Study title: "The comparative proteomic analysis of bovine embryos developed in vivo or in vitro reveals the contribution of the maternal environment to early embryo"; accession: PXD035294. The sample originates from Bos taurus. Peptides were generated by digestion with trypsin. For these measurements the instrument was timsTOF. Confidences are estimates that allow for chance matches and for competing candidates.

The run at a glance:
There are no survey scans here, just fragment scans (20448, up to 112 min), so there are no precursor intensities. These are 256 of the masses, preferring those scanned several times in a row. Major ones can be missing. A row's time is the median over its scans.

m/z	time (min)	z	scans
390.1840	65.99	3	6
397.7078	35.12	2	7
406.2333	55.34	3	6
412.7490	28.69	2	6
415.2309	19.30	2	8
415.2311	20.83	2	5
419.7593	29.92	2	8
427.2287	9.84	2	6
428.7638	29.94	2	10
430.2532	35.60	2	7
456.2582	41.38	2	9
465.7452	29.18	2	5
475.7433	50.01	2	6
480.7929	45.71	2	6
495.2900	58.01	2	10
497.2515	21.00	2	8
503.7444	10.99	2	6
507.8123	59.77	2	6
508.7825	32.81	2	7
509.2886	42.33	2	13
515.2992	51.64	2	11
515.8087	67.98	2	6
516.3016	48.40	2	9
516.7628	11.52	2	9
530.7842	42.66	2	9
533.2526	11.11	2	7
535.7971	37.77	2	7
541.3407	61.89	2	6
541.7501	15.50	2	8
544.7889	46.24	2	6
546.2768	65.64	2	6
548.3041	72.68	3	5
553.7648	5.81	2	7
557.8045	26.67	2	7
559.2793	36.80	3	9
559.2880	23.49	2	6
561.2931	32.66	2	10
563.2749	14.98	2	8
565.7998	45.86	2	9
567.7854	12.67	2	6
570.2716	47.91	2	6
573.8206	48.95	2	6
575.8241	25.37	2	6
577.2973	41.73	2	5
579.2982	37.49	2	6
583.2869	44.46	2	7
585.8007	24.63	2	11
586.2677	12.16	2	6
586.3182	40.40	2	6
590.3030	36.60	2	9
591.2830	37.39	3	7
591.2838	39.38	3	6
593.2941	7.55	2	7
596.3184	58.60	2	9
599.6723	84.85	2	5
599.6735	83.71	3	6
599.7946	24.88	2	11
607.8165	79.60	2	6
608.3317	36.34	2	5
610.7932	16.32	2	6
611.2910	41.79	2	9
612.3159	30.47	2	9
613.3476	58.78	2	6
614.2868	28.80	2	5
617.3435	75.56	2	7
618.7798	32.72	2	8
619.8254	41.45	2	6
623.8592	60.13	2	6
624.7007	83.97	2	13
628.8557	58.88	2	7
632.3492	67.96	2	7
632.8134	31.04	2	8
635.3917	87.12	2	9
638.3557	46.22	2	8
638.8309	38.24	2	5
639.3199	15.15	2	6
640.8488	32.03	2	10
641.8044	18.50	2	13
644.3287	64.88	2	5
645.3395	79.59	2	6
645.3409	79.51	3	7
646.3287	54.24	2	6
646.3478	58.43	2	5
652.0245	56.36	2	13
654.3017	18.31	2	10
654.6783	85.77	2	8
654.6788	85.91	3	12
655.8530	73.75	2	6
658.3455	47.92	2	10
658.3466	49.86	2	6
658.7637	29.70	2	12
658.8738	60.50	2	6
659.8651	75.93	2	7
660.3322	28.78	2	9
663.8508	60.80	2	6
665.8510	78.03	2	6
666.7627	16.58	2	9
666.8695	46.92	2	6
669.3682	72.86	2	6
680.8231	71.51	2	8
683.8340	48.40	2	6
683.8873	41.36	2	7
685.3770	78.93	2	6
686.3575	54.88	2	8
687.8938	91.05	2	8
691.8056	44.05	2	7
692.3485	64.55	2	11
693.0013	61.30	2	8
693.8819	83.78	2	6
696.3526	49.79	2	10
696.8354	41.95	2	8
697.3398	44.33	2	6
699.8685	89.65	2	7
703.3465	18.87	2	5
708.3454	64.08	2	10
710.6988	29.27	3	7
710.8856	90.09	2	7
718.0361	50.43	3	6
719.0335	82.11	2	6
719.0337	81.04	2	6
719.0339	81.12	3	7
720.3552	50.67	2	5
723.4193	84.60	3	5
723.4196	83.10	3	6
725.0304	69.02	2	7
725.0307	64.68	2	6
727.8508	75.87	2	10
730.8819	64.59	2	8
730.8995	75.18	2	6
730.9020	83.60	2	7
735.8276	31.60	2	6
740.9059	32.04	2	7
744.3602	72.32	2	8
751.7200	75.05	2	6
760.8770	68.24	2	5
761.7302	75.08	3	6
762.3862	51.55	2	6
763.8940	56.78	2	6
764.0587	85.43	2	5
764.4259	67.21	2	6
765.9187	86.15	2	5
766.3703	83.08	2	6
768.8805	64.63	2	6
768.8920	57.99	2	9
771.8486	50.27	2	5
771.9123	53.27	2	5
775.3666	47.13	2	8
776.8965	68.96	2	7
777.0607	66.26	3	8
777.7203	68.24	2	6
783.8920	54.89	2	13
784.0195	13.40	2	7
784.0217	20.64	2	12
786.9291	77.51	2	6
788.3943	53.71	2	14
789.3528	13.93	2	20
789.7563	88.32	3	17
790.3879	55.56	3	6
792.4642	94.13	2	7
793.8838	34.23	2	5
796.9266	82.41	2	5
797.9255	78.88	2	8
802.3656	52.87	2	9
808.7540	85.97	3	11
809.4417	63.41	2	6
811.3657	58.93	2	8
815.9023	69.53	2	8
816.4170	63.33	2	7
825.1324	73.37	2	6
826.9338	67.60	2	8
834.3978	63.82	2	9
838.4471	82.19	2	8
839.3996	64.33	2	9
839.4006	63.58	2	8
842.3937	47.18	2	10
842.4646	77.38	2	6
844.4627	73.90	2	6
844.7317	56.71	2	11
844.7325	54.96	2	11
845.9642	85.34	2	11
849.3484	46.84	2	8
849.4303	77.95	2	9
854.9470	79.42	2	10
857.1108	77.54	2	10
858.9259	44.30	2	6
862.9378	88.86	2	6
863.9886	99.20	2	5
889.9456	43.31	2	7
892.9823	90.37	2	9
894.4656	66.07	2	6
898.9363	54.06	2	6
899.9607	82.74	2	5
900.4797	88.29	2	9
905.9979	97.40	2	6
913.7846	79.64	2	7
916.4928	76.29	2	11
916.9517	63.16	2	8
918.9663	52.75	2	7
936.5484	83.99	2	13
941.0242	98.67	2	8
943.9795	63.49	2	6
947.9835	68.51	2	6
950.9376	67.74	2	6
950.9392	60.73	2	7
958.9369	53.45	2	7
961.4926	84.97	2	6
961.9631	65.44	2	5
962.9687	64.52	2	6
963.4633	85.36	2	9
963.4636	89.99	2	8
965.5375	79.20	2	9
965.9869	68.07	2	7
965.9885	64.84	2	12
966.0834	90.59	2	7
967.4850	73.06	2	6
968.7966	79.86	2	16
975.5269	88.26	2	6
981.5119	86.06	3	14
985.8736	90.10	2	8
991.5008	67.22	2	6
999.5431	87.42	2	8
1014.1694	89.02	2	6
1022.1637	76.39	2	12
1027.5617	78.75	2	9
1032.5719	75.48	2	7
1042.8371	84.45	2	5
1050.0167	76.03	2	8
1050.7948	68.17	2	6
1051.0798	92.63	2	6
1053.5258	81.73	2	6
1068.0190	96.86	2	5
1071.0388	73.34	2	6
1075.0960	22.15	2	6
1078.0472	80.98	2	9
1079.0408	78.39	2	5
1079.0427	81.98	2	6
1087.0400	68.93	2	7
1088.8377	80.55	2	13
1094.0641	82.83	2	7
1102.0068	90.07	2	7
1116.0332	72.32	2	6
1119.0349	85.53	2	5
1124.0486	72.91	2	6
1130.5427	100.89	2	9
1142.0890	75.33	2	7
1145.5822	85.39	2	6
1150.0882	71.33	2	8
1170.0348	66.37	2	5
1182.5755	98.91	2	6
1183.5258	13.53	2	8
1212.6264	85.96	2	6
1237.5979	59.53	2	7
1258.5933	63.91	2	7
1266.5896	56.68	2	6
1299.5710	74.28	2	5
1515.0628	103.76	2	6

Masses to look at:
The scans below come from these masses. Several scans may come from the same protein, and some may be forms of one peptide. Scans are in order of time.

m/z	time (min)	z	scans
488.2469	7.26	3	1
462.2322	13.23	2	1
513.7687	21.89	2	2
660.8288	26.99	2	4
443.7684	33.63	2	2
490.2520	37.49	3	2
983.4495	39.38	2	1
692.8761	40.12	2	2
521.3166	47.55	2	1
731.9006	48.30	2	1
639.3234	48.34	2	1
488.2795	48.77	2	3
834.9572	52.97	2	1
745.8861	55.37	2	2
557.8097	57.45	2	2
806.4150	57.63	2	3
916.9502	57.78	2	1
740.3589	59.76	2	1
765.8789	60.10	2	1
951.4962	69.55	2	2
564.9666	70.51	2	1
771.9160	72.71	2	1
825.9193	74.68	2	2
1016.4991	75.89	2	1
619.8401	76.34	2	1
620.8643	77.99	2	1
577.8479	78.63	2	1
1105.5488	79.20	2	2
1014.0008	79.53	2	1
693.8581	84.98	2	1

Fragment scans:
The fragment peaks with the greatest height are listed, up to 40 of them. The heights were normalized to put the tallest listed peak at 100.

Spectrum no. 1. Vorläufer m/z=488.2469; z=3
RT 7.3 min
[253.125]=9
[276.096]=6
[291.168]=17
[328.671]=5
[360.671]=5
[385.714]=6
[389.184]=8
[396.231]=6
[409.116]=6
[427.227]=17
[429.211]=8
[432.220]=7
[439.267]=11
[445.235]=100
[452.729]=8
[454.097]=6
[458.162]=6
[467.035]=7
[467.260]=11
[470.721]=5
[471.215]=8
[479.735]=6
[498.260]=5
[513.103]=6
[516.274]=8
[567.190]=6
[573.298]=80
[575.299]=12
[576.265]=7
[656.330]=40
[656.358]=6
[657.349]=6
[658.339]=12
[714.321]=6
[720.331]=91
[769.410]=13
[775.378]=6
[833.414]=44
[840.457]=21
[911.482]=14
Assignment: no reliable match

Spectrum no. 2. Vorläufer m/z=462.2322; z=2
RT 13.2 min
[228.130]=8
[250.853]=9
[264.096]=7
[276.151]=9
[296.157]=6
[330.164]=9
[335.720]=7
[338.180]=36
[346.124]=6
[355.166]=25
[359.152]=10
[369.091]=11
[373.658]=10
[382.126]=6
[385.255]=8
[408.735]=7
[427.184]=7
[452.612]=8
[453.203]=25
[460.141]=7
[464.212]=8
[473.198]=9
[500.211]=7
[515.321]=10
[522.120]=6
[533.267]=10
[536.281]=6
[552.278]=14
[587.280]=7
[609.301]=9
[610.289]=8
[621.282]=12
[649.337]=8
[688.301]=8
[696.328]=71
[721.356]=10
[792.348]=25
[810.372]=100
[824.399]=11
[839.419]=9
Assignment: LNSGVDYR
Confidence in the match: 99%
Protein: U6 snRNA-associated Sm-like protein LSm6 (LSM6, Q148G9)
Identified fragments:
228.130 b2
338.180 y2
355.166 b4-NH3
359.152 int SGVD
453.203 y3
552.278 y4
609.301 y5
696.328 y6
792.348 y7-H2O
810.372 y7

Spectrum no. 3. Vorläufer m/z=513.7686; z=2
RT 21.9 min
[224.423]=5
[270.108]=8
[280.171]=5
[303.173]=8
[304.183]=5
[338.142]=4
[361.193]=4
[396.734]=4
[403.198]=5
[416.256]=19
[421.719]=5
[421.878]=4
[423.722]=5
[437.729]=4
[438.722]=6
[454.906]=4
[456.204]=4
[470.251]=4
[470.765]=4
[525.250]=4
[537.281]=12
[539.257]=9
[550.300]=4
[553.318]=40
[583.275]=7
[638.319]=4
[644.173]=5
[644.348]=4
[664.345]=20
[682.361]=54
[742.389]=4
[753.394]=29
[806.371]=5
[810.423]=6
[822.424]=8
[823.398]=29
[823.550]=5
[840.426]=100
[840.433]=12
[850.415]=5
Assignment: SVRFSSTSR
Confidence in the match: 90%
Identified fragments:
470.251 y8++
664.345 b6
822.424 y7-H2O
823.398 y7-NH3
840.433 y7

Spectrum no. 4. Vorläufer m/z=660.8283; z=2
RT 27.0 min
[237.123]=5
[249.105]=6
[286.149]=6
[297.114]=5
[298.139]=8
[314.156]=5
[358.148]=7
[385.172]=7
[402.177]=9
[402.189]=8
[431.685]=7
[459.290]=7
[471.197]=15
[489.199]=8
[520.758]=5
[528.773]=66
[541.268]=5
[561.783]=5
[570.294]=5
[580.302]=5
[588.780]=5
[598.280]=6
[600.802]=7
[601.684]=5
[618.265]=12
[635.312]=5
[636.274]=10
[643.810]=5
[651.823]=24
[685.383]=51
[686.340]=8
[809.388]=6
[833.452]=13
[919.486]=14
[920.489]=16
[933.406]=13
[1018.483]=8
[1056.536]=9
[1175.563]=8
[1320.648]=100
Assignment: YTHSFPEALQK
Confidence in the match: 99%
Protein: NAD kinase 2, mitochondrial (NADK2, A0A3Q1LR42)
Identified fragments:
237.123 a2
298.139 int PEA
402.177 b3
431.685 b7++
459.290 y4
471.197 b4-H2O
489.199 b4
528.773 y9++
570.294 y10-H2O++
618.265 b5-H2O
636.274 b5
651.823 precursor-H2O++
685.383 y6
919.486 y8
920.489 y8 M+1
933.406 b8
1056.536 y9
1320.648 precursor

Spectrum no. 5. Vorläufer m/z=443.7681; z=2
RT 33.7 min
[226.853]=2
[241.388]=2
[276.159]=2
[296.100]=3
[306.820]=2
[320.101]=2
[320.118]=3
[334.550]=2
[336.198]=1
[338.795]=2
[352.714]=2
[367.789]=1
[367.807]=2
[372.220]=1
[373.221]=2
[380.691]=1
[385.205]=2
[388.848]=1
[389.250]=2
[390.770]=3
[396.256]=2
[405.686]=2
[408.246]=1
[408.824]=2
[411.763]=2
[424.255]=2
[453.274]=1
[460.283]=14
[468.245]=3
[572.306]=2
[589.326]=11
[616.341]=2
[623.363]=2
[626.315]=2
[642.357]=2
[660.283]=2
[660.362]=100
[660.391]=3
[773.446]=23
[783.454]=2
Assignment: LIAEALTR
Confidence in the match: 99%
Protein: BOS complex subunit NCLN (NCLN, A0AAA9TFI9)
Identified fragments:
372.220 y3-NH3
385.205 int IAEA
389.250 y3
460.283 y4
589.326 y5
642.357 y6-H2O
660.362 y6
773.446 y7

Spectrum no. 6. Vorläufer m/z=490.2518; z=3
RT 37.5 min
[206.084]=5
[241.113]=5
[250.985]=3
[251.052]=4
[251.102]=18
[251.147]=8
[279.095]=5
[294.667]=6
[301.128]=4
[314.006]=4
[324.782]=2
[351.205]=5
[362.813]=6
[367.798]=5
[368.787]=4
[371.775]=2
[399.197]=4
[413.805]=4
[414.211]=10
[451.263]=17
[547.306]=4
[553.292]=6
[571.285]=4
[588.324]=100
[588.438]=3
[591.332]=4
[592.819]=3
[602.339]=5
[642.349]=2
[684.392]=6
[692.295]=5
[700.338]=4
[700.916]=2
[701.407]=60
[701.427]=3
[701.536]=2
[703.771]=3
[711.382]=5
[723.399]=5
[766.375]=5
Assignment: unassigned

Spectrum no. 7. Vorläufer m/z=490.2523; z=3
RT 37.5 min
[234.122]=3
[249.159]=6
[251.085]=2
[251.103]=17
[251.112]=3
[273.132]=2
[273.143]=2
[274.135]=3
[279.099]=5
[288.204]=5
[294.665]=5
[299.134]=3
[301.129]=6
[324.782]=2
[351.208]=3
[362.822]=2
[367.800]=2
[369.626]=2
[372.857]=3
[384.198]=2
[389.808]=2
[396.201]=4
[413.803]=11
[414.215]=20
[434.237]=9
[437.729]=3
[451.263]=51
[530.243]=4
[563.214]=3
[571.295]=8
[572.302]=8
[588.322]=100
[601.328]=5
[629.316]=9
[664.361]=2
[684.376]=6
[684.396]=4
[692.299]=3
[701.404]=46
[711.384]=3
Assignment: QEREPQLRQER
Confidence in the match: 30%
Protein: Trichohyalin (TCHH, A0A3Q1LZM5), if the peptide is right
Identified fragments:
294.665 y4++
351.208 y5++
396.201 b3-H2O
414.215 b3
571.295 y4-NH3
588.322 y4
684.376 y5-NH3
701.404 y5

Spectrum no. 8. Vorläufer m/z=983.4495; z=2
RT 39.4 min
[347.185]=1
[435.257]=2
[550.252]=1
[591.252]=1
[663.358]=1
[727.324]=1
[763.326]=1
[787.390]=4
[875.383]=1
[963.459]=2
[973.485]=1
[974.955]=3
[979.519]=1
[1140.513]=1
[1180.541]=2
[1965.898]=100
Assignment: SLYVAEYHSEPVEDEKA
Confidence in the match: 90%
Protein: Probable ATP-dependent RNA helicase DDX6 (DDX6, E1BDM8)
Identified fragments:
591.252 y5
787.390 y7
963.459 b8
974.955 precursor-NH3++
1140.513 y10
1965.898 precursor

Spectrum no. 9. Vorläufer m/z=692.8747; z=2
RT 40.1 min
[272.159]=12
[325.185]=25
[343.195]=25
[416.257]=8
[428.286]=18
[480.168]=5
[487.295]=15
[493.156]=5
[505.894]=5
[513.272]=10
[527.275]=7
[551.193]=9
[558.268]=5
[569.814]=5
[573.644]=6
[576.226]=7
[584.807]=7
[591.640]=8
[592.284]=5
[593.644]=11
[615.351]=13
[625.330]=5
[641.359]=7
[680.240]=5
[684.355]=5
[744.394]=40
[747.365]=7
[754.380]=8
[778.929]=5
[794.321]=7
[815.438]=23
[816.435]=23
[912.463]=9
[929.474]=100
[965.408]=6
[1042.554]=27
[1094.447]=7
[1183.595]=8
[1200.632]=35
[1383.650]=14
Assignment: AISALNAEQAQIR
Confidence in the match: 99%
Protein: Envelope protein syncytin-rum1 (A0ABI0P474)
Identified fragments:
272.159 b3
325.185 b4-H2O
343.195 b4
416.257 y3
487.295 y4
513.272 y9-NH3++
615.351 y5
641.359 b7
684.355 precursor-NH3++
744.394 y6
815.438 y7
816.435 y7 M+1
929.474 y8
1042.554 y9
1183.595 y11-NH3
1200.632 y11

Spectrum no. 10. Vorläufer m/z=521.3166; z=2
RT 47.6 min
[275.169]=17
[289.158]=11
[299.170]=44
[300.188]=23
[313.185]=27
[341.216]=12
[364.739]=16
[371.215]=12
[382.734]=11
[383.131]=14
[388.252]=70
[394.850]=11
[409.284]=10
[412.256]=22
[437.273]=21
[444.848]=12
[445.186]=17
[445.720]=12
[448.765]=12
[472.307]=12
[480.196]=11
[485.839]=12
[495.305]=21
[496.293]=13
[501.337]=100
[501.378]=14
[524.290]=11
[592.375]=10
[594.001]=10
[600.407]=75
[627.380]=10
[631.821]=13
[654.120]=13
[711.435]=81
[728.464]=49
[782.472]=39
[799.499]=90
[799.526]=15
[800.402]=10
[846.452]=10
Assignment: ELAQVLLQK
Confidence in the match: 99%
Protein: MMAA protein (MMAA, A6QQI8)
Identified fragments:
275.169 y2
299.170 int AQV
313.185 int LAQ
341.216 int QVL
364.739 y6++
388.252 y3
412.256 int LAQV
501.337 y4
600.407 y5
711.435 y6-NH3
728.464 y6
782.472 y7-NH3
799.499 y7

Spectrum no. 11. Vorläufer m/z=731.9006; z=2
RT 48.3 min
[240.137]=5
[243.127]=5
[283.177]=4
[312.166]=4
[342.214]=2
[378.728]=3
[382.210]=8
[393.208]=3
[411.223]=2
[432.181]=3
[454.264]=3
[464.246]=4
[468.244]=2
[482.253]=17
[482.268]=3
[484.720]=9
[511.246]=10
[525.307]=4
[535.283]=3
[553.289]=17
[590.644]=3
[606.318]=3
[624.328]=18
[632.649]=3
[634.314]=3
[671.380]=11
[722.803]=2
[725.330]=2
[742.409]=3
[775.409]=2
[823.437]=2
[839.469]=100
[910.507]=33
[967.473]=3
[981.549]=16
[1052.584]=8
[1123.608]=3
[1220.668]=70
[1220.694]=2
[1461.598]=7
Assignment: ELPAAAAPAGPASLAR
Confidence in the match: 99%
Protein: 6-phosphogluconolactonase (PGLS, Q2TBQ8)
Identified fragments:
342.214 y3-NH3
393.208 b4-H2O
411.223 b4
454.264 a5
464.246 b5-H2O
482.268 b5
535.283 b6-H2O
553.289 b6
606.318 b7-H2O
624.328 b7
671.380 y7
742.409 y8
839.469 y9
910.507 y10
981.549 y11
1052.584 y12
1123.608 y13
1220.668 y14

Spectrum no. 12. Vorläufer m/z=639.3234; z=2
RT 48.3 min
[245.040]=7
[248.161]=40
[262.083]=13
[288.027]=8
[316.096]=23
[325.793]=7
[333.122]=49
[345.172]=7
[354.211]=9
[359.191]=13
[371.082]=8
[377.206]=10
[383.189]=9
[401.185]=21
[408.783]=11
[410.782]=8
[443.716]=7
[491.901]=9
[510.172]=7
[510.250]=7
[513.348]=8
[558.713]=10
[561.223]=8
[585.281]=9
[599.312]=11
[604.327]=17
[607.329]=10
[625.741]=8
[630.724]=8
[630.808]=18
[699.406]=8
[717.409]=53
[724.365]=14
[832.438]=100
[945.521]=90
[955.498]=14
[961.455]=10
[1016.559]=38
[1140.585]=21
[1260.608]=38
Assignment: M[+15.9949]NALDLNLETK
Confidence in the match: 99%
Protein: heme oxygenase (biliverdin-producing) (HMOX2, F1MTY9)
Identified fragments:
248.161 y2
262.083 b2
316.096 b3-NH3
333.122 b3
359.191 y3-H2O
377.206 y3
561.223 b5
604.327 y5
630.808 precursor-NH3++
699.406 y6-H2O
717.409 y6
724.365 b7-CH4SO
832.438 y7
945.521 y8
1016.559 y9

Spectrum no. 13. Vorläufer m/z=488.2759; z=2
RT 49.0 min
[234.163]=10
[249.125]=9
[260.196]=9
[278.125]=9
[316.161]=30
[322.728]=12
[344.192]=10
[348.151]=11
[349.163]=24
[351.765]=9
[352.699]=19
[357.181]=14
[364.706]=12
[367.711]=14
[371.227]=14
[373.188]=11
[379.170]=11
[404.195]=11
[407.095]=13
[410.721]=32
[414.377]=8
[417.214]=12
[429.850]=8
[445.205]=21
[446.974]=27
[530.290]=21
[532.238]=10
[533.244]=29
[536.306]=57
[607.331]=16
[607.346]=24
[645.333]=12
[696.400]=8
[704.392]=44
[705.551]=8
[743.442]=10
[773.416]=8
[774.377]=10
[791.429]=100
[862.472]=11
Assignment: ALSPAFELK
Confidence in the match: 99%
Protein: Nicastrin (NCSTN, F1MT12)
Identified fragments:
260.196 y2
344.192 y6-NH3++
348.151 int AFE
352.699 y6++
371.227 y3-H2O
445.205 int PAFE
536.306 y4
607.346 y5
704.392 y6
773.416 y7-H2O
791.429 y7

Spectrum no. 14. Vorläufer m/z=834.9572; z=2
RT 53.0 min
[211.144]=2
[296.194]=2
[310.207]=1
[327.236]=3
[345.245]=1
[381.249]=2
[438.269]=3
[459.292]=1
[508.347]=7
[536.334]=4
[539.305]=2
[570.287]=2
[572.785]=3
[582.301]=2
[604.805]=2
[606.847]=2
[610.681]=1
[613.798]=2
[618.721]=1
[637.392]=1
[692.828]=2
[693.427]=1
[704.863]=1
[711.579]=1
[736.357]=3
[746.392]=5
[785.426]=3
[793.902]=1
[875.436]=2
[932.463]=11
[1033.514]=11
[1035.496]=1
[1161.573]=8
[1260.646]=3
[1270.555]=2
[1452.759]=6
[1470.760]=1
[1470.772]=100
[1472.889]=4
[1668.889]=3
Assignment: VVPLVQTGETDANVVK
Confidence in the match: 99%
Protein: Corrinoid adenosyltransferase MMAB (MMAB, Q58D49)
Identified fragments:
211.144 int PL
296.194 b3
327.236 y3-H2O
345.245 y3
438.269 int PLVQ
459.292 y4
508.347 b5
572.785 y11-NH3++
746.392 y7
785.426 y15++
875.436 y8
932.463 y9
1033.514 y10
1161.573 y11
1260.646 y12
1452.759 y14-H2O
1470.772 y14

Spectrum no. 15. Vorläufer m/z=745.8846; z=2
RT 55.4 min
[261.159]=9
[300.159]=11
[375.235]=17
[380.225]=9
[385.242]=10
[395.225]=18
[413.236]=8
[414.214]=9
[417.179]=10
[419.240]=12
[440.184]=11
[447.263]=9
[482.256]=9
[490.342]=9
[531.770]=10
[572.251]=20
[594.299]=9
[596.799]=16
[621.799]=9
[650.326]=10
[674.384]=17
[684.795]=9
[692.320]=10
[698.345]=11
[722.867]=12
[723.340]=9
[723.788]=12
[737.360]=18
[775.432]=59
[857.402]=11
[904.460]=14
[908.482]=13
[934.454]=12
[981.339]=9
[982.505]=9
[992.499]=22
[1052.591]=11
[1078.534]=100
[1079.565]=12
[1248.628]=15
Assignment: EIGLSSETEVALSR
Confidence in the match: 99%
Protein: Microtubule-associated protein 4 (MAP4, P36225)
Identified fragments:
300.159 b3
375.235 y3
385.242 a4
395.225 b4-H2O
413.236 b4
482.256 b5-H2O
674.384 y6
698.345 b7-H2O
775.432 y7
904.460 y8
1078.534 y10
1248.628 y12

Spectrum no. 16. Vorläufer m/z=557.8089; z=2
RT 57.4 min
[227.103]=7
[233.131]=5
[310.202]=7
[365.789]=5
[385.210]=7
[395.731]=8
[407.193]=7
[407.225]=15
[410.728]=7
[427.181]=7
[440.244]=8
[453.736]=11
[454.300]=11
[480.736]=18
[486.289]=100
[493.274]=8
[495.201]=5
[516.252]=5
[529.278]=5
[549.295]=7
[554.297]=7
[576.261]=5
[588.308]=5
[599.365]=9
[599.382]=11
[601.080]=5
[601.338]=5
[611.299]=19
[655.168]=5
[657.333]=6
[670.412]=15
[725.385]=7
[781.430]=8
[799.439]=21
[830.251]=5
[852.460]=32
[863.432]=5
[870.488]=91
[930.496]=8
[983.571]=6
Assignment: MIAEAIPELK
Confidence in the match: 99%
Protein: Malate dehydrogenase, mitochondrial (MDH2, Q32LG3)
Identified fragments:
227.103 int PE
486.289 y4
516.252 b5
549.295 precursor-NH3++
599.382 y5
670.412 y6
781.430 y7-H2O
870.488 y8
983.571 y9

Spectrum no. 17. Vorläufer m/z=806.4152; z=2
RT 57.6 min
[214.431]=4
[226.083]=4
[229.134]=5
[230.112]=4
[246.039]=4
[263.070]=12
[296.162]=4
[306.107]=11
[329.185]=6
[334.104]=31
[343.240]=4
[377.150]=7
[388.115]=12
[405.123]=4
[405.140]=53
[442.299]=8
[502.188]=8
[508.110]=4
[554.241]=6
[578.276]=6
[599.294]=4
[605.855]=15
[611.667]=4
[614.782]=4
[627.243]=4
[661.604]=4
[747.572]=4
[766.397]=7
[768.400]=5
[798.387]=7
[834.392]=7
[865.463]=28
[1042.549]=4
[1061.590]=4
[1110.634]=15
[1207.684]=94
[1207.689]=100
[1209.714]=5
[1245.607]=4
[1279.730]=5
Assignment: DM[+15.9949]AAPPETEVIVPVK
Confidence in the match: 90%
Protein: Microtubule-associated protein 4 (MAP4, P36225)
Identified fragments:
263.070 b2
306.107 a3
334.104 b3
377.150 a4
405.140 b4
442.299 y4
502.188 b5
554.241 int PPETE
1110.634 y10
1207.689 y11

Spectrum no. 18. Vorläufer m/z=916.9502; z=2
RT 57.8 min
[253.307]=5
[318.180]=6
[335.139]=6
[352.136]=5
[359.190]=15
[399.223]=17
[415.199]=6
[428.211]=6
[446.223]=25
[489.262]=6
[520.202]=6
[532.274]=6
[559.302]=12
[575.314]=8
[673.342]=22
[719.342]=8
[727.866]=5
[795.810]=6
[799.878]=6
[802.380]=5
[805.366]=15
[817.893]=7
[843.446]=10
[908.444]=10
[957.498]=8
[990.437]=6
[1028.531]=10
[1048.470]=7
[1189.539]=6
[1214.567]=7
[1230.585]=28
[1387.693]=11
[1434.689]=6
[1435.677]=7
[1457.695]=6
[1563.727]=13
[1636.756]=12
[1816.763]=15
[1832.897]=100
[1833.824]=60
Assignment: VVAEGFDSANGINISPDK
Confidence in the match: 99%
Protein: Serum paraoxonase/arylesterase 2 (PON2, Q58DS7)
Identified fragments:
359.190 y3
399.223 b4
428.211 y4-H2O
446.223 y4
559.302 y5
673.342 y6
805.366 b8
817.893 y16++
843.446 y8
908.444 precursor-NH3++
957.498 y9
990.437 b10
1028.531 y10
1230.585 y12
1387.693 b14
1434.689 y14
1457.695 b15-NH3
1563.727 y15
1832.897 precursor

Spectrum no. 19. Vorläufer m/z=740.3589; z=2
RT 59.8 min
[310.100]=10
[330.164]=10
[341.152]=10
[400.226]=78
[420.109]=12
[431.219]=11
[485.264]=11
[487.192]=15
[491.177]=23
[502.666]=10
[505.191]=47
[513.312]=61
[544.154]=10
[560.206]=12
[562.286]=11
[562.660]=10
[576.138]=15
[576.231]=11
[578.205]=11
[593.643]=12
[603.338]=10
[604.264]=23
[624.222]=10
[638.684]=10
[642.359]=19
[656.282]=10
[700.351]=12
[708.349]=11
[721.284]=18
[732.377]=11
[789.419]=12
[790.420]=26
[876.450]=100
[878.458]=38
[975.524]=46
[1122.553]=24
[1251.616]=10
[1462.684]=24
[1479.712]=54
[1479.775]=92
Assignment: IDEM[+15.9949]VSFELPQR
Confidence in the match: 99%
Protein: ATPase family AAA domain-containing protein 3 (ATAD3, A7YWC4)
Identified fragments:
330.164 a3
400.226 y3
487.192 b4-H2O
491.177 int DEM[+15.9949]V
505.191 b4
513.312 y4
604.264 b5
642.359 y5
789.419 y6
876.450 y7
975.524 y8
1122.553 y9
1251.616 y10
1479.712 precursor

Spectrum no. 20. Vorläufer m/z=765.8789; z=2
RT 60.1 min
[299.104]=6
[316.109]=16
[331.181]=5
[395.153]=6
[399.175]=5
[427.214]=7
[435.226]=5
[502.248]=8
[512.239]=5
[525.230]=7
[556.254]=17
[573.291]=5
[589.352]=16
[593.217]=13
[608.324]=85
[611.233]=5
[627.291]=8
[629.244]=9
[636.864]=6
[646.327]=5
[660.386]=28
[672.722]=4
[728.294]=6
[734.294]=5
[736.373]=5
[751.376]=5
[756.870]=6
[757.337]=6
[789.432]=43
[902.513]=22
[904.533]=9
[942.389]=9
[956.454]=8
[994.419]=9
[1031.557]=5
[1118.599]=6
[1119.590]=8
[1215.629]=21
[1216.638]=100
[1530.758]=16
Assignment: EGEPSEIEASLEIK
Confidence in the match: 99%
Protein: peptidylprolyl isomerase (FKBP15, A0AAA9TG77)
Identified fragments:
316.109 b3
395.153 b4-H2O
427.214 int PSEI
556.254 int PSEIE
589.352 y5
608.324 y11++
611.233 b6-H2O
627.291 int PSEIEA
629.244 b6
660.386 y6
756.870 precursor-H2O++
789.432 y7
902.513 y8
942.389 b9
1031.557 y9
1118.599 y10
1215.629 y11

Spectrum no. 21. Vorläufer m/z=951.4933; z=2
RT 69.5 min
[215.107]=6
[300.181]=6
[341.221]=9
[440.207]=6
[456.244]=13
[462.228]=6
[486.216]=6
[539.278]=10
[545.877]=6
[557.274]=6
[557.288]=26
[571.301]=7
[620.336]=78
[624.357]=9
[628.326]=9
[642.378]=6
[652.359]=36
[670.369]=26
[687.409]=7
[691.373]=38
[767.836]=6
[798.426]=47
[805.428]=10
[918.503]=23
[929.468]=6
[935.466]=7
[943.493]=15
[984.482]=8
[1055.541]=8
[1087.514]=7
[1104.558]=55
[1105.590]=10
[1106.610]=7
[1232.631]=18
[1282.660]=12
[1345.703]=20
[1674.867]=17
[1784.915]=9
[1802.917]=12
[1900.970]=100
Assignment: VQLDTIQGELNAPTQFK
Confidence in the match: 99%
Protein: 54 kDa nucleoporin (NUP54, A0AAA9TE19)
Identified fragments:
341.221 b3
456.244 b4
539.278 b5-H2O
557.288 b5
620.336 y5
642.378 a6
652.359 b6-H2O
670.369 b6
691.373 y6
798.426 b7
805.428 y7
918.503 y8
984.482 b9
1087.514 y10-NH3
1104.558 y10
1232.631 y11
1282.660 b12
1345.703 y12
1674.867 y15
1784.915 y16-H2O
1802.917 y16

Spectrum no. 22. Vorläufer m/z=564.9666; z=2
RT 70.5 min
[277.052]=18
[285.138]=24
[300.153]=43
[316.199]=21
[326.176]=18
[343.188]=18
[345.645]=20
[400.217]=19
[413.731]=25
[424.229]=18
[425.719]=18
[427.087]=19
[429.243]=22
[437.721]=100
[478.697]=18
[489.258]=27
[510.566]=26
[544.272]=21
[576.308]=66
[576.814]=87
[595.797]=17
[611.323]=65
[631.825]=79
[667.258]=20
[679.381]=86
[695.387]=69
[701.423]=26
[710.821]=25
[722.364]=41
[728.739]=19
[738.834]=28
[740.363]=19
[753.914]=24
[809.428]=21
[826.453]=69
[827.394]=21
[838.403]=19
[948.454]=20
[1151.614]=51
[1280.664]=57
Assignment: unassigned

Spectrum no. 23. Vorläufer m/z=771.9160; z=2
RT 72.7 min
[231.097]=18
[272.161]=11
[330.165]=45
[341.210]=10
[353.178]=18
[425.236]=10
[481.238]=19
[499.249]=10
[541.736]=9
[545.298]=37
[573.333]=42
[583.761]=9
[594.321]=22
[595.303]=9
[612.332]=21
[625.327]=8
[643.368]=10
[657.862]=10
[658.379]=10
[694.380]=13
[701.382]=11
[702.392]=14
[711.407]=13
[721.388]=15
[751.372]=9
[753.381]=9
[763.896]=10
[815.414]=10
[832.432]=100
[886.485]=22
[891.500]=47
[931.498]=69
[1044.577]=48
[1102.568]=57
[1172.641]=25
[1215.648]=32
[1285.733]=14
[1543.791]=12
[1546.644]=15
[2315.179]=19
Assignment: EQLQLVMQGDLIR
Confidence in the match: 99%
Protein: MYB binding protein 1a (MYBBP1A, E1BKX3)
Identified fragments:
353.178 b3-H2O
481.238 b4-H2O
499.249 b4
573.333 y5
594.321 b5-H2O
595.303 b5-NH3
612.332 b5
643.368 y11++
694.380 b6-NH3
701.382 y6
711.407 b6
815.414 y7-NH3
832.432 y7
931.498 y8
1044.577 y9
1172.641 y10
1285.733 y11

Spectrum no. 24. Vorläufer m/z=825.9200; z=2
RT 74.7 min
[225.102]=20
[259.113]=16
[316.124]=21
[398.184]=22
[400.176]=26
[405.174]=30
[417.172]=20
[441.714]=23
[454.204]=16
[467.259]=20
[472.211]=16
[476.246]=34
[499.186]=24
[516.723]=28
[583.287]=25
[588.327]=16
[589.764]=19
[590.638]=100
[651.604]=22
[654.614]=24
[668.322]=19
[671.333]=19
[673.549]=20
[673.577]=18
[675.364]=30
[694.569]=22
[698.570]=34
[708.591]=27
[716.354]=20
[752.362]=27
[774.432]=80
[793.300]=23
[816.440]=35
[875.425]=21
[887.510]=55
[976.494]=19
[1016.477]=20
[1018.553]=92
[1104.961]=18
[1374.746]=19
Assignment: EFQEVMLVSGELAAK
Confidence in the match: 99%
Protein: MMAA protein (MMAA, A6QQI8)
Identified fragments:
405.174 b3
588.327 y6
675.364 y7
774.432 y8
887.510 y9
976.494 b8
1018.553 y10
1374.746 y13

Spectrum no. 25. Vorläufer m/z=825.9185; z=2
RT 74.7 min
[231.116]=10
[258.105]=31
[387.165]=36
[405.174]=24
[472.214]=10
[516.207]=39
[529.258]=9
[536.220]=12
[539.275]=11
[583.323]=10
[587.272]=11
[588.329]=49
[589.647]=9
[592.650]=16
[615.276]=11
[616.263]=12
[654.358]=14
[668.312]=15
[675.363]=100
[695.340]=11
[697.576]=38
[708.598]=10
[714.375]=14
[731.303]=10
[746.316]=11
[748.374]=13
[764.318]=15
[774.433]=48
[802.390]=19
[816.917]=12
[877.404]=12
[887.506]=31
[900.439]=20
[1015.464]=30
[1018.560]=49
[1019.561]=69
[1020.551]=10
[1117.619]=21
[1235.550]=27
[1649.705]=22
The same precursor as scan 24 and at about the same time. Recurring here: scan 24's b3, y6, y7, y8, y9 and y10.
Assignment: EFQEVMLVSGELAAK
Confidence in the match: 99%
Protein: MMAA protein (MMAA, A6QQI8)
Identified fragments:
231.116 int VM
258.105 int QE
387.165 b3-H2O
405.174 b3
516.207 b4-H2O
588.329 y6
615.276 b5-H2O
616.263 b5-NH3
675.363 y7
746.316 b6-H2O
764.318 b6
774.433 y8
816.917 precursor-H2O++
877.404 b7
887.506 y9
1018.560 y10
1117.619 y11

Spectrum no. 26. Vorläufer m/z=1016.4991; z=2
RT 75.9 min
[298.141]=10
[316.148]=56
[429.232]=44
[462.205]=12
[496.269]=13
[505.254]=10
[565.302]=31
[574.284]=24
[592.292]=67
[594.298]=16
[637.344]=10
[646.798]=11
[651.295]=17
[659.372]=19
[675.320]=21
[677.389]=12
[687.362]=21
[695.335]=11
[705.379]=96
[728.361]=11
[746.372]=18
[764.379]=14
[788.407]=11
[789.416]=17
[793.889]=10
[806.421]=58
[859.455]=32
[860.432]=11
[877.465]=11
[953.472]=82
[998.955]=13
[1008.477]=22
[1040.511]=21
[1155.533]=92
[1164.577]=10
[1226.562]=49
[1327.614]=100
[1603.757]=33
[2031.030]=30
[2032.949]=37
Assignment: DSIIYLTADSPNVM[+15.9949]TTFK
Confidence in the match: 99%
Protein: tRNA methyltransferase 10 homolog C (TRMT10C, Q2KI45)
Identified fragments:
298.141 b3-H2O
316.148 b3
429.232 b4
496.269 y4
574.284 b5-H2O
592.292 b5
687.362 b6-H2O
705.379 b6
788.407 b7-H2O
806.421 b7
859.455 b8-H2O
877.465 b8
953.472 y8
1040.511 y9
1155.533 y10
1226.562 y11
1327.614 y12
1603.757 y14

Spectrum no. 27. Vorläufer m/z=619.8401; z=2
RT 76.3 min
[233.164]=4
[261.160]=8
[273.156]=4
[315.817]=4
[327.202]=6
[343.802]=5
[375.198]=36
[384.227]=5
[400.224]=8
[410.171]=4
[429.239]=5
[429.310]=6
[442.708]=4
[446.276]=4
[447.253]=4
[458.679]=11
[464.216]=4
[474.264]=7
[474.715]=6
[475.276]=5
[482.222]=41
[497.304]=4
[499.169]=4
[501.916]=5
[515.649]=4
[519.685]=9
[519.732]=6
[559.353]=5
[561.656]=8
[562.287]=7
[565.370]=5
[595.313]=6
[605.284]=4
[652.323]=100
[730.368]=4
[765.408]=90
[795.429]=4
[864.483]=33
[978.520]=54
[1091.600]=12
Assignment: FLNVLGIYDGK
Confidence in the match: 99%
Protein: MAGE domain-containing protein (LOC112445612, G3X7Y5)
Identified fragments:
233.164 a2
261.160 b2
327.202 int LNV
375.198 b3
446.276 a4
464.216 y4-H2O
474.264 b4
482.222 y4
595.313 y5
652.323 y6
765.408 y7
864.483 y8
978.520 y9
1091.600 y10

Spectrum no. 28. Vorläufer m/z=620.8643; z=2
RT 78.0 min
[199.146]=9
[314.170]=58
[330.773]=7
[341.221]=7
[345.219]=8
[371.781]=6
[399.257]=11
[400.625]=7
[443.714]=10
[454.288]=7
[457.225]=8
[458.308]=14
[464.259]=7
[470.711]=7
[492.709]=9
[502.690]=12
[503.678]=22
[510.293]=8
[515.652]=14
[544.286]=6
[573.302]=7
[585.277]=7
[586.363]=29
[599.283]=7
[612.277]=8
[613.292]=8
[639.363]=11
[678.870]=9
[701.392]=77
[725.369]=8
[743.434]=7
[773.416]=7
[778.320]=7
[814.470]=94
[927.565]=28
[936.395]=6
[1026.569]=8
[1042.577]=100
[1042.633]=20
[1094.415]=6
Assignment: VVDIIDQLVAR
Confidence in the match: 99%
Protein: SURP and G-patch domain containing 2 (SUGP2, A0AAA9T8H1)
Identified fragments:
199.146 b2
314.170 b3
345.219 y3
457.225 int DIID
458.308 y4
586.363 y5
701.392 y6
814.470 y7
927.565 y8
1042.577 y9

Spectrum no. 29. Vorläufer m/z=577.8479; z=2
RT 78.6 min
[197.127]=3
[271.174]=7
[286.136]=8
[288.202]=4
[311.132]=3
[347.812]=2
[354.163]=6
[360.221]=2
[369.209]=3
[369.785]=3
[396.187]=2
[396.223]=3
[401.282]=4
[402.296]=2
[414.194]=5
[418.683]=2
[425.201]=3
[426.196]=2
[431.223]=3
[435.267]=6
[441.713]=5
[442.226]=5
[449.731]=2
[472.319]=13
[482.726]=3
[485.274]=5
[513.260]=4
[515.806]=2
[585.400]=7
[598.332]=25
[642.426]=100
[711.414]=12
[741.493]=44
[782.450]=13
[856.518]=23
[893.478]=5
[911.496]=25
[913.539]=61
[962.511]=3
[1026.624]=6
Assignment: AGLGDVGLALLR
Confidence in the match: 99%
Protein: Iron-sulfur cluster assembly factor IBA57, mitochondrial (IBA57, E1BC94)
Identified fragments:
271.174 y2-NH3
286.136 int LGD
288.202 y2
396.187 b5-H2O
401.282 y3
414.194 b5
472.319 y4
513.260 b6
585.400 y5
642.426 y6
741.493 y7
856.518 y8
913.539 y9
1026.624 y10
Probably mixed in: ELEALYFLR (2+, m/z 577.31): y3 435.267, y4 598.332, y5 711.414, y6 782.450, y7 911.496

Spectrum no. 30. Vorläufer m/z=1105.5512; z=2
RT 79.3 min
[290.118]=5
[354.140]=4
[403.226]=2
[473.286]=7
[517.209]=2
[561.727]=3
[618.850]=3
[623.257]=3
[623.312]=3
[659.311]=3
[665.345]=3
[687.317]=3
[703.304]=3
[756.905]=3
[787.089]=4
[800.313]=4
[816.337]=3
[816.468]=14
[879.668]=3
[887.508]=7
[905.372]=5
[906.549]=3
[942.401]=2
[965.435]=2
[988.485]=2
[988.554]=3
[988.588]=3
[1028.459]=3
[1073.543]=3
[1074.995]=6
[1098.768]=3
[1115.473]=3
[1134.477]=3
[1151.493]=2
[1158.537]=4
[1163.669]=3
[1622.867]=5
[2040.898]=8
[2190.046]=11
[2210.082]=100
Assignment: NPSAM[+15.9949]AVESFTATAPFVQIGR
Confidence in the match: 90%
Protein: Transmembrane protein 43 (TMEM43, A0AAA9S182)
Identified fragments:
473.286 y4
517.209 b5
623.312 b7-CH4SO
687.317 b7
816.468 y7
887.508 y8
988.554 y9
1134.477 b11-NH3
1151.493 b11
1158.537 b12-CH4SO
1622.867 y15
2210.082 precursor

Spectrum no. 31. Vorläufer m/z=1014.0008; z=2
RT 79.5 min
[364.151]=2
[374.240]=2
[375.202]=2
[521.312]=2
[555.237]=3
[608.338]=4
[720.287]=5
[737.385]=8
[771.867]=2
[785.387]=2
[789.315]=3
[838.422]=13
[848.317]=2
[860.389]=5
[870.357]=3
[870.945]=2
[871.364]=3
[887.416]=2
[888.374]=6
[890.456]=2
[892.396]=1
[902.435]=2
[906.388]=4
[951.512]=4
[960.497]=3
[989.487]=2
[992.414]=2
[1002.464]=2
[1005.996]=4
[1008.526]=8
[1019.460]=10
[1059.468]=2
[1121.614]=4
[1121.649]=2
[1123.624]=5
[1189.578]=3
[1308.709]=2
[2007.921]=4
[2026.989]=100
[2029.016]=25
Assignment: EGTIGDM[+15.9949]SVLGITESFQVK
Confidence in the match: 99%
Protein: T-complex protein 1 subunit beta (CCT2, Q3ZBH0)
Identified fragments:
364.151 int ESF
374.240 y3
375.202 int FQV
521.312 y4
555.237 b6-H2O
608.338 y5
720.287 b7
737.385 y6
785.387 y14++
789.315 b8-H2O
838.422 y7
888.374 b9-H2O
906.388 b9
951.512 y8
1008.526 y9
1019.460 b10
1121.614 y10
1189.578 b12
2026.989 precursor

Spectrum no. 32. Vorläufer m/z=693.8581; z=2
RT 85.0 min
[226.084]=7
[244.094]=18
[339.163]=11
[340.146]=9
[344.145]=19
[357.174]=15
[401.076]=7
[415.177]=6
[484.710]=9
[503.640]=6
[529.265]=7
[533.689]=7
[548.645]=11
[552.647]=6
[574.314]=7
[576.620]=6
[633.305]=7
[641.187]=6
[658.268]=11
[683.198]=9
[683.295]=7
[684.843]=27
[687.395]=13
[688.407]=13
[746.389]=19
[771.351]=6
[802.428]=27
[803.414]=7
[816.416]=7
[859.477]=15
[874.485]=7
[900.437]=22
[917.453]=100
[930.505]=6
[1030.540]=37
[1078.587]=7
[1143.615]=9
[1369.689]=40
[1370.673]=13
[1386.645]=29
Assignment: QDLLDDLDQALK
Confidence in the match: 99%
Protein: Cystathionine gamma-lyase (CTH, Q58DW2)
Identified fragments:
226.084 b2-H2O
244.094 b2
339.163 b3-H2O
340.146 b3-NH3
344.145 int LDD
357.174 b3
574.314 y5
683.295 b6-NH3
684.843 precursor-H2O++
687.395 y6
802.428 y7
900.437 y8-NH3
917.453 y8
1030.540 y9
1143.615 y10

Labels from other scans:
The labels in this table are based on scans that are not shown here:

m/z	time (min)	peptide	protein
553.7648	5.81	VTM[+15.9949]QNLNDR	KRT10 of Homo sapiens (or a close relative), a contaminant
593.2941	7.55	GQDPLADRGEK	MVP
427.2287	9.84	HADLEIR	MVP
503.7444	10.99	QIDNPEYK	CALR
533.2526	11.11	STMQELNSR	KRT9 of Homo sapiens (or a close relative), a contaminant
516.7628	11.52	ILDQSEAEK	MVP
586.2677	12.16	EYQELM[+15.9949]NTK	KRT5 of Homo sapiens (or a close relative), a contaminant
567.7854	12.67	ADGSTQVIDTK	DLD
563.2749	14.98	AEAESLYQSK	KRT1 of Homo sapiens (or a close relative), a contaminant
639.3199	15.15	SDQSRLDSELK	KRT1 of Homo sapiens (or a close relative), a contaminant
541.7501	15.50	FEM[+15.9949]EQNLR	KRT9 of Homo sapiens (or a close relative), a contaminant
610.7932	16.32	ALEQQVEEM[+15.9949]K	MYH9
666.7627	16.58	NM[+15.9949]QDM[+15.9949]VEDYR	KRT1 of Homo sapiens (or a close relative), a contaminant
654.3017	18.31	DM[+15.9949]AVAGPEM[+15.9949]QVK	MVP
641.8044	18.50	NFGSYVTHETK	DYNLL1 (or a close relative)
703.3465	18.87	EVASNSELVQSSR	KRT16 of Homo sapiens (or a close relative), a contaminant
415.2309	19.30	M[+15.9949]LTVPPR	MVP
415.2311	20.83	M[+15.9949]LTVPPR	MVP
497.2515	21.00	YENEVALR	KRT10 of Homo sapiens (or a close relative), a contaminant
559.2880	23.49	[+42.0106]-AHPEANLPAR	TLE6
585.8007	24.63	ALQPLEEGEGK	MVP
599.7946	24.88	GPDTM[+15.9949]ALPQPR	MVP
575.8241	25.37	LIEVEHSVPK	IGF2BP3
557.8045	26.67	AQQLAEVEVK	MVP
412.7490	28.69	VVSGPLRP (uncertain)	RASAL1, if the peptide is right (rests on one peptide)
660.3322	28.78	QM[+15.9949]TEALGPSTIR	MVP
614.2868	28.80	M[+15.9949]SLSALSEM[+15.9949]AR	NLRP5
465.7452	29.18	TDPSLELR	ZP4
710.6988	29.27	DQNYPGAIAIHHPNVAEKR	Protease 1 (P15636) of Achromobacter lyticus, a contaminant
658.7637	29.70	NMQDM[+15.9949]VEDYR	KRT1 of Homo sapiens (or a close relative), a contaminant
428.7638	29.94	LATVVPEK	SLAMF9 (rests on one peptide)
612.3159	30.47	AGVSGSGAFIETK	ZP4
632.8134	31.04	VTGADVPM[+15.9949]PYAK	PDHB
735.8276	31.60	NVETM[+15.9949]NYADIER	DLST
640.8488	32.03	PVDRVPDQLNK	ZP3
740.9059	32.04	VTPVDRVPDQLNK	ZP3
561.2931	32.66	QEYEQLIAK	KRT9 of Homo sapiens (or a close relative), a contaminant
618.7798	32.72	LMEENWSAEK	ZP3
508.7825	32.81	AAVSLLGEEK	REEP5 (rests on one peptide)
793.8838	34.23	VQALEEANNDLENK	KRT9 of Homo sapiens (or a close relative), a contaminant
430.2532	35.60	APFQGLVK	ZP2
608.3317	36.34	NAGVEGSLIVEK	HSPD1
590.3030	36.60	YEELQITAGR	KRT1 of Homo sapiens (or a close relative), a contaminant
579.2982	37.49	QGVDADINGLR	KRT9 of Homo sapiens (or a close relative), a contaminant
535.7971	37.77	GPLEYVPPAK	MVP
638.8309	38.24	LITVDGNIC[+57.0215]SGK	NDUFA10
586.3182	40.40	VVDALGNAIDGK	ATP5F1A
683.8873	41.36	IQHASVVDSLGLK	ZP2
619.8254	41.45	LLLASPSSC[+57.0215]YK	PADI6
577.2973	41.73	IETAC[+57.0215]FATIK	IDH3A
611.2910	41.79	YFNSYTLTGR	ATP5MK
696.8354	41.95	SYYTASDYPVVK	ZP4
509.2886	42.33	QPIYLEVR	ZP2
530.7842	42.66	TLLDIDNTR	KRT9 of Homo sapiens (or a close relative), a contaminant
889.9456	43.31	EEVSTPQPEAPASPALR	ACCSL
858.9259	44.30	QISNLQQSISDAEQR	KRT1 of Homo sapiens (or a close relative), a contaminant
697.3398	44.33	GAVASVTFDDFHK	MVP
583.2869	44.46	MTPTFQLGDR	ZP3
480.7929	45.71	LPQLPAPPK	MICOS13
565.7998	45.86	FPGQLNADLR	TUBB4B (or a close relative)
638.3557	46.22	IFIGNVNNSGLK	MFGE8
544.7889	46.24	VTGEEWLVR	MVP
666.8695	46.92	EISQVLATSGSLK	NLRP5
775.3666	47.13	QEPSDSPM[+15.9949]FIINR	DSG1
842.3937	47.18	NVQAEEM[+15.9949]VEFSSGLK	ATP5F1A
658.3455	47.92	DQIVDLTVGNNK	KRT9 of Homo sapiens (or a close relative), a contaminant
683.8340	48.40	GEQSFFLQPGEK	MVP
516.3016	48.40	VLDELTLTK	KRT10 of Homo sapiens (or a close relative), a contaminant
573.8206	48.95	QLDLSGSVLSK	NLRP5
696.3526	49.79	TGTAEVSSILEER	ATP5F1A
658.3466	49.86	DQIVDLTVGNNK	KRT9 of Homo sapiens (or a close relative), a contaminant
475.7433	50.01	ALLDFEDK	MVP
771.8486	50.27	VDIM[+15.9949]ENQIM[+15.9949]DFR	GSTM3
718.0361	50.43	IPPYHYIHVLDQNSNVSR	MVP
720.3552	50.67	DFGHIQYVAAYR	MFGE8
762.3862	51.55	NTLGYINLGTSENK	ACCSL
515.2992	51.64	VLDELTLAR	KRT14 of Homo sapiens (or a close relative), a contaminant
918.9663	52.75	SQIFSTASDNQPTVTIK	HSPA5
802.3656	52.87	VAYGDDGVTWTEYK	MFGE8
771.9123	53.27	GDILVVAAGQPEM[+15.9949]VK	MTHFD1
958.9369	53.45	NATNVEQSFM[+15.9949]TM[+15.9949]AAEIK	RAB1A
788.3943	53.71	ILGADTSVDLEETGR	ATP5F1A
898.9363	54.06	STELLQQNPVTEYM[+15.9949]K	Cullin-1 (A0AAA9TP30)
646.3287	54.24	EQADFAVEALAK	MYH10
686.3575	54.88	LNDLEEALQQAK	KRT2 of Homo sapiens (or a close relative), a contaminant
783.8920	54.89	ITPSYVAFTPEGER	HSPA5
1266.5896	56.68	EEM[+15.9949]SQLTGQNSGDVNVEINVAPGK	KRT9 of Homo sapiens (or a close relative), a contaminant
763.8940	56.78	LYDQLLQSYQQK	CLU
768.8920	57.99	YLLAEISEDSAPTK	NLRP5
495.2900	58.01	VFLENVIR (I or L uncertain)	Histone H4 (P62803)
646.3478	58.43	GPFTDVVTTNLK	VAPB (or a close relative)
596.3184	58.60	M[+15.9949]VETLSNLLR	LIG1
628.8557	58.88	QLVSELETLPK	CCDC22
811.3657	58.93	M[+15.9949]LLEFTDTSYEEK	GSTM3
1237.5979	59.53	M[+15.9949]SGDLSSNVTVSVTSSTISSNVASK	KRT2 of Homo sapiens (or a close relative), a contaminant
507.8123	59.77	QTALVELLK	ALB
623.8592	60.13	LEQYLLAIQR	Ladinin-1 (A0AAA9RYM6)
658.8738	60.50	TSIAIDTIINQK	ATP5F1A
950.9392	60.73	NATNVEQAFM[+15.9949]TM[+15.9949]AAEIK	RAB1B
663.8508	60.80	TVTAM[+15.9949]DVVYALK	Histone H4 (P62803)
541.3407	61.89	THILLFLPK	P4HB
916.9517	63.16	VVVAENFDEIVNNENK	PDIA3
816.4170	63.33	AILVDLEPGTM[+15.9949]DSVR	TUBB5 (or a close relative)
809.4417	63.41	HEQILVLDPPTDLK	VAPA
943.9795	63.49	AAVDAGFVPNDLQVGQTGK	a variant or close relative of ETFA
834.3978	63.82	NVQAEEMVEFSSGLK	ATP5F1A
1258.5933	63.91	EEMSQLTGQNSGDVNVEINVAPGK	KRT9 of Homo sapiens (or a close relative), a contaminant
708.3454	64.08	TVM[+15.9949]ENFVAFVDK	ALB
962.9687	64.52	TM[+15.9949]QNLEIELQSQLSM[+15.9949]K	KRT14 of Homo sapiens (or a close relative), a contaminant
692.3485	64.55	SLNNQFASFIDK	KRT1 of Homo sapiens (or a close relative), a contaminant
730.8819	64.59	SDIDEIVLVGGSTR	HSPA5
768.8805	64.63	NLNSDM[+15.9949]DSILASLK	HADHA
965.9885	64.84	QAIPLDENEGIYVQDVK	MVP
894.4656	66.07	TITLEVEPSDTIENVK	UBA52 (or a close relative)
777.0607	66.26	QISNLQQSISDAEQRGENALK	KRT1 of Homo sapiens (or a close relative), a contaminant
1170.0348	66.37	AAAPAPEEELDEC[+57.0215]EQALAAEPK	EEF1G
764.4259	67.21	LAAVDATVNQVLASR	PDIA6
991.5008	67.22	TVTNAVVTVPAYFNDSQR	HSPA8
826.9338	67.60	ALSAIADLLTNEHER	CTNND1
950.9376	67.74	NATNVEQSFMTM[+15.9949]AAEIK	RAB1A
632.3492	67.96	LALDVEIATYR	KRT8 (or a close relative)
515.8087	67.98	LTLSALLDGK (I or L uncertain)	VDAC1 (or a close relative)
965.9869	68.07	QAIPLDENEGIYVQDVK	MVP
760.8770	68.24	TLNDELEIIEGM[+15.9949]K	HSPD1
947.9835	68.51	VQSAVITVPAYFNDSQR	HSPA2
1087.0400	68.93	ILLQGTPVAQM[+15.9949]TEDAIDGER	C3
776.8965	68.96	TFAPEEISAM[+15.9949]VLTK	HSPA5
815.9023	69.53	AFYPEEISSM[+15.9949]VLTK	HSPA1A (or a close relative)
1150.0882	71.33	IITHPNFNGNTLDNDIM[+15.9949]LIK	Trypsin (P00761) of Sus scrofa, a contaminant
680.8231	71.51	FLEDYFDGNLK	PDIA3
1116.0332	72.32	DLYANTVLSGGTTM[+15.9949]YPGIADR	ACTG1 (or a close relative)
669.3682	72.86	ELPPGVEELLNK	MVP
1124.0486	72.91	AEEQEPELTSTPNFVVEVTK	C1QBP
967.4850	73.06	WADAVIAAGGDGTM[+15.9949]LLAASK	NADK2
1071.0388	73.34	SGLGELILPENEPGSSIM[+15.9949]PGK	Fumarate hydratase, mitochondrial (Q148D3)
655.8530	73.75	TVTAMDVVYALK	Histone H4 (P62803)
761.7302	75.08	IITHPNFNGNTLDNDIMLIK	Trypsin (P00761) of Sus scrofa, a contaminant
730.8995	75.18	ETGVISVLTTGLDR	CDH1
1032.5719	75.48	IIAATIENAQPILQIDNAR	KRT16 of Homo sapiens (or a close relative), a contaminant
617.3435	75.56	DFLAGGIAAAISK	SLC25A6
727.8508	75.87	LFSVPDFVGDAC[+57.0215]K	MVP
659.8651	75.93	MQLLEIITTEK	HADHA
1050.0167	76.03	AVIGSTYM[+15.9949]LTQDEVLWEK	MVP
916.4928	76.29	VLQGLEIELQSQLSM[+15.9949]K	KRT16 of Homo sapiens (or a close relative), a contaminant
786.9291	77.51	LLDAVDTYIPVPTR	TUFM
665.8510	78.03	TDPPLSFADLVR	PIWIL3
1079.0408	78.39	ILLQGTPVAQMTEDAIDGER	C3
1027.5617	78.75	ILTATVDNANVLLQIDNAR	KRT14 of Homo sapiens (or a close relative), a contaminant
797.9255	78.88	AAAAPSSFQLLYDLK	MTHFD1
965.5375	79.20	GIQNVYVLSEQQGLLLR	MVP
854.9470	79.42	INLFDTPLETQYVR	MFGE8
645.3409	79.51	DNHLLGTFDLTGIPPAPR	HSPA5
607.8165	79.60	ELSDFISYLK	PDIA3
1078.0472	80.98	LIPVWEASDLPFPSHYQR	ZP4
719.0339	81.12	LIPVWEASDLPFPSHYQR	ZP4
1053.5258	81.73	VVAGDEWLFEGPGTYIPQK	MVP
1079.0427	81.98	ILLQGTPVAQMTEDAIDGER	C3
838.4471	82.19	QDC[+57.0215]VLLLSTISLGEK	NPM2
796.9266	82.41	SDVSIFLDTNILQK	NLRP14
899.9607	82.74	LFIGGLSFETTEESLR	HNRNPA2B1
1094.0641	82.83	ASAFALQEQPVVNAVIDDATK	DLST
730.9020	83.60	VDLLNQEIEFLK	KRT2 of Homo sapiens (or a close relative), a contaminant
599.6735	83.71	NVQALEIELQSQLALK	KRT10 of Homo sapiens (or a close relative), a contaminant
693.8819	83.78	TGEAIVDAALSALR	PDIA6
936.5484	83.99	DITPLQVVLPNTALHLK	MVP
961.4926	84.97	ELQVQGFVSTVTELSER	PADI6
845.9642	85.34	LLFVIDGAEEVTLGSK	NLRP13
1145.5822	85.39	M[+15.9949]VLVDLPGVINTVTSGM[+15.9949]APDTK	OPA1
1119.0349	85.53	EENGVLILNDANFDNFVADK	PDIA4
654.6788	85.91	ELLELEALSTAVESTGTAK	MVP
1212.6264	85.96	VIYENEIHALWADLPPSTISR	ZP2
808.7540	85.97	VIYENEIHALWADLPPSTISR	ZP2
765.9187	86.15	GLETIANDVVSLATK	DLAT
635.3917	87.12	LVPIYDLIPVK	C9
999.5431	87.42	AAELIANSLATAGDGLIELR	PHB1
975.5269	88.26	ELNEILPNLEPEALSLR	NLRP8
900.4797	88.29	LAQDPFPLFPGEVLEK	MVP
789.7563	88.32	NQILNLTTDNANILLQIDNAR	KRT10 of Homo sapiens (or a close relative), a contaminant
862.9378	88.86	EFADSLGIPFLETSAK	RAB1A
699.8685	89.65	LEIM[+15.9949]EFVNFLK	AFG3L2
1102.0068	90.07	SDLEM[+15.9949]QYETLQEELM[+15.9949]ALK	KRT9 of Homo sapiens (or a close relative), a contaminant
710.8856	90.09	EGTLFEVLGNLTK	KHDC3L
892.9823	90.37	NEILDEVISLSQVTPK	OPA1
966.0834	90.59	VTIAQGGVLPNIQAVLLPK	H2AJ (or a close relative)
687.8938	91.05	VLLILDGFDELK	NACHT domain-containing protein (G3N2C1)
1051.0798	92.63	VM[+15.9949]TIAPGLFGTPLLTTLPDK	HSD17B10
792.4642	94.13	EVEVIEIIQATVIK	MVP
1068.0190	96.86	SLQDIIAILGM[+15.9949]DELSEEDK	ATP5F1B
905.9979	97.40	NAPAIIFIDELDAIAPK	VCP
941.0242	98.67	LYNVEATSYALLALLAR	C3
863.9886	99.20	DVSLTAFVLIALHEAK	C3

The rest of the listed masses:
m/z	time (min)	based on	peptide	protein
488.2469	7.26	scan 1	unknown	-
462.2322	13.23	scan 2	LNSGVDYR	LSM6
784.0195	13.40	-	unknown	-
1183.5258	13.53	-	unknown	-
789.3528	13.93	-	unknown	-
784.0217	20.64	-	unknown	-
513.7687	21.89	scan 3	SVRFSSTSR	-
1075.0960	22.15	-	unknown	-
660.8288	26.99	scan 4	YTHSFPEALQK	NADK2
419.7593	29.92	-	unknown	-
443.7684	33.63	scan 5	LIAEALTR	NCLN
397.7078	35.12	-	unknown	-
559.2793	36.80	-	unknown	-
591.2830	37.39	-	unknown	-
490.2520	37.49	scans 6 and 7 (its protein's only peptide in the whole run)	QEREPQLRQER (only a guess)	TCHH, if the peptide is right (rests on one peptide)
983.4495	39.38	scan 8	SLYVAEYHSEPVEDEKA	DDX6
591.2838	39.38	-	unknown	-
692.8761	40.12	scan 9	AISALNAEQAQIR	Envelope protein syncytin-rum1 (A0ABI0P474)
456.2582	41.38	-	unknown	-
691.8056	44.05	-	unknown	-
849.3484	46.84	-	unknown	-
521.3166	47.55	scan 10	ELAQVLLQK	MMAA
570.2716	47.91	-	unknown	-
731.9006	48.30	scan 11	ELPAAAAPAGPASLAR	PGLS
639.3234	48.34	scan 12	M[+15.9949]NALDLNLETK	HMOX2
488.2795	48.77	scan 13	ALSPAFELK	NCSTN
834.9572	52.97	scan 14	VVPLVQTGETDANVVK	MMAB
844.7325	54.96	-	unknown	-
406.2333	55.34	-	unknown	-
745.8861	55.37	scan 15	EIGLSSETEVALSR	MAP4
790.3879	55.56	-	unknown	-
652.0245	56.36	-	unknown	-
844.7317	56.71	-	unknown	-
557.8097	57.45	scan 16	MIAEAIPELK	MDH2
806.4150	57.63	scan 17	DM[+15.9949]AAPPETEVIVPVK	MAP4
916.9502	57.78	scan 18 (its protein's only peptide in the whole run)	VVAEGFDSANGINISPDK	PON2 (rests on one peptide)
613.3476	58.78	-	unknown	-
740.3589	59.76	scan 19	IDEM[+15.9949]VSFELPQR	ATAD3
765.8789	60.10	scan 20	EGEPSEIEASLEIK	FKBP15
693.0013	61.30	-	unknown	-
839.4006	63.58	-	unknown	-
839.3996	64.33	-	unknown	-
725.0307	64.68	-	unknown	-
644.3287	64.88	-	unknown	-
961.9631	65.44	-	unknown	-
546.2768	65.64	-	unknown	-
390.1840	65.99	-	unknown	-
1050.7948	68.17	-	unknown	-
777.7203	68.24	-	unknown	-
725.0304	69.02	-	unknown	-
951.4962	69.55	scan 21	VQLDTIQGELNAPTQFK	NUP54
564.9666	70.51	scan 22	unknown	-
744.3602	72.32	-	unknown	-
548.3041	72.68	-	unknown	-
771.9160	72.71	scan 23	EQLQLVMQGDLIR	MYBBP1A
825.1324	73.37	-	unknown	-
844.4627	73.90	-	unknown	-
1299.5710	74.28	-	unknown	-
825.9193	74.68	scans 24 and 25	EFQEVMLVSGELAAK	MMAA
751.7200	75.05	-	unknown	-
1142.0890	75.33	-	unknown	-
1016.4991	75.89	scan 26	DSIIYLTADSPNVM[+15.9949]TTFK	TRMT10C
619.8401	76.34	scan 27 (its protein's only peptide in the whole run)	FLNVLGIYDGK	MAGE domain-containing protein (G3X7Y5) (rests on one peptide)
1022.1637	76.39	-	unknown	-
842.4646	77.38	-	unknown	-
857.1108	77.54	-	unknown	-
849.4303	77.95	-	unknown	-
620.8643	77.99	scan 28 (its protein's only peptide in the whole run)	VVDIIDQLVAR	SUGP2 (rests on one peptide)
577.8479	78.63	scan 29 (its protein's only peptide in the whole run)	AGLGDVGLALLR	IBA57 (rests on one peptide)
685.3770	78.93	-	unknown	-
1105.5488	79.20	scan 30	NPSAM[+15.9949]AVESFTATAPFVQIGR	TMEM43
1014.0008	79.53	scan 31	EGTIGDM[+15.9949]SVLGITESFQVK	CCT2
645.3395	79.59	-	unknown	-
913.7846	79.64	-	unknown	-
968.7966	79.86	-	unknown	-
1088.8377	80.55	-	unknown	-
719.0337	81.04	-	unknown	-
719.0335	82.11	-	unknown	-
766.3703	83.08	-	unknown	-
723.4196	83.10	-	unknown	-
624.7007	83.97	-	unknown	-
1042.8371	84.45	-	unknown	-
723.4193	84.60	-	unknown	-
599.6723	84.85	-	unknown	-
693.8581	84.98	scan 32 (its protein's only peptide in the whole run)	QDLLDDLDQALK	CTH (rests on one peptide)
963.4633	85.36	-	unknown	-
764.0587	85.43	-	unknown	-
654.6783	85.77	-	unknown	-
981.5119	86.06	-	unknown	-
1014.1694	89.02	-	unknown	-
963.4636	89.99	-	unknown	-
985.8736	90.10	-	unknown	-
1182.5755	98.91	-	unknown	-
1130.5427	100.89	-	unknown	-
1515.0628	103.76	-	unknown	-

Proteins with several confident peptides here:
- Scans 10, 24 and 25: 2 peptides of MMAA protein (MMAA, A6QQI8). These scans cover residues 119-127 and 346-360 of its 421 residues.
- Scans 15 and 17: 2 peptides of Microtubule-associated protein 4 (MAP4, P36225). These scans cover residues 409-422 and 437-451 of its 1072 residues.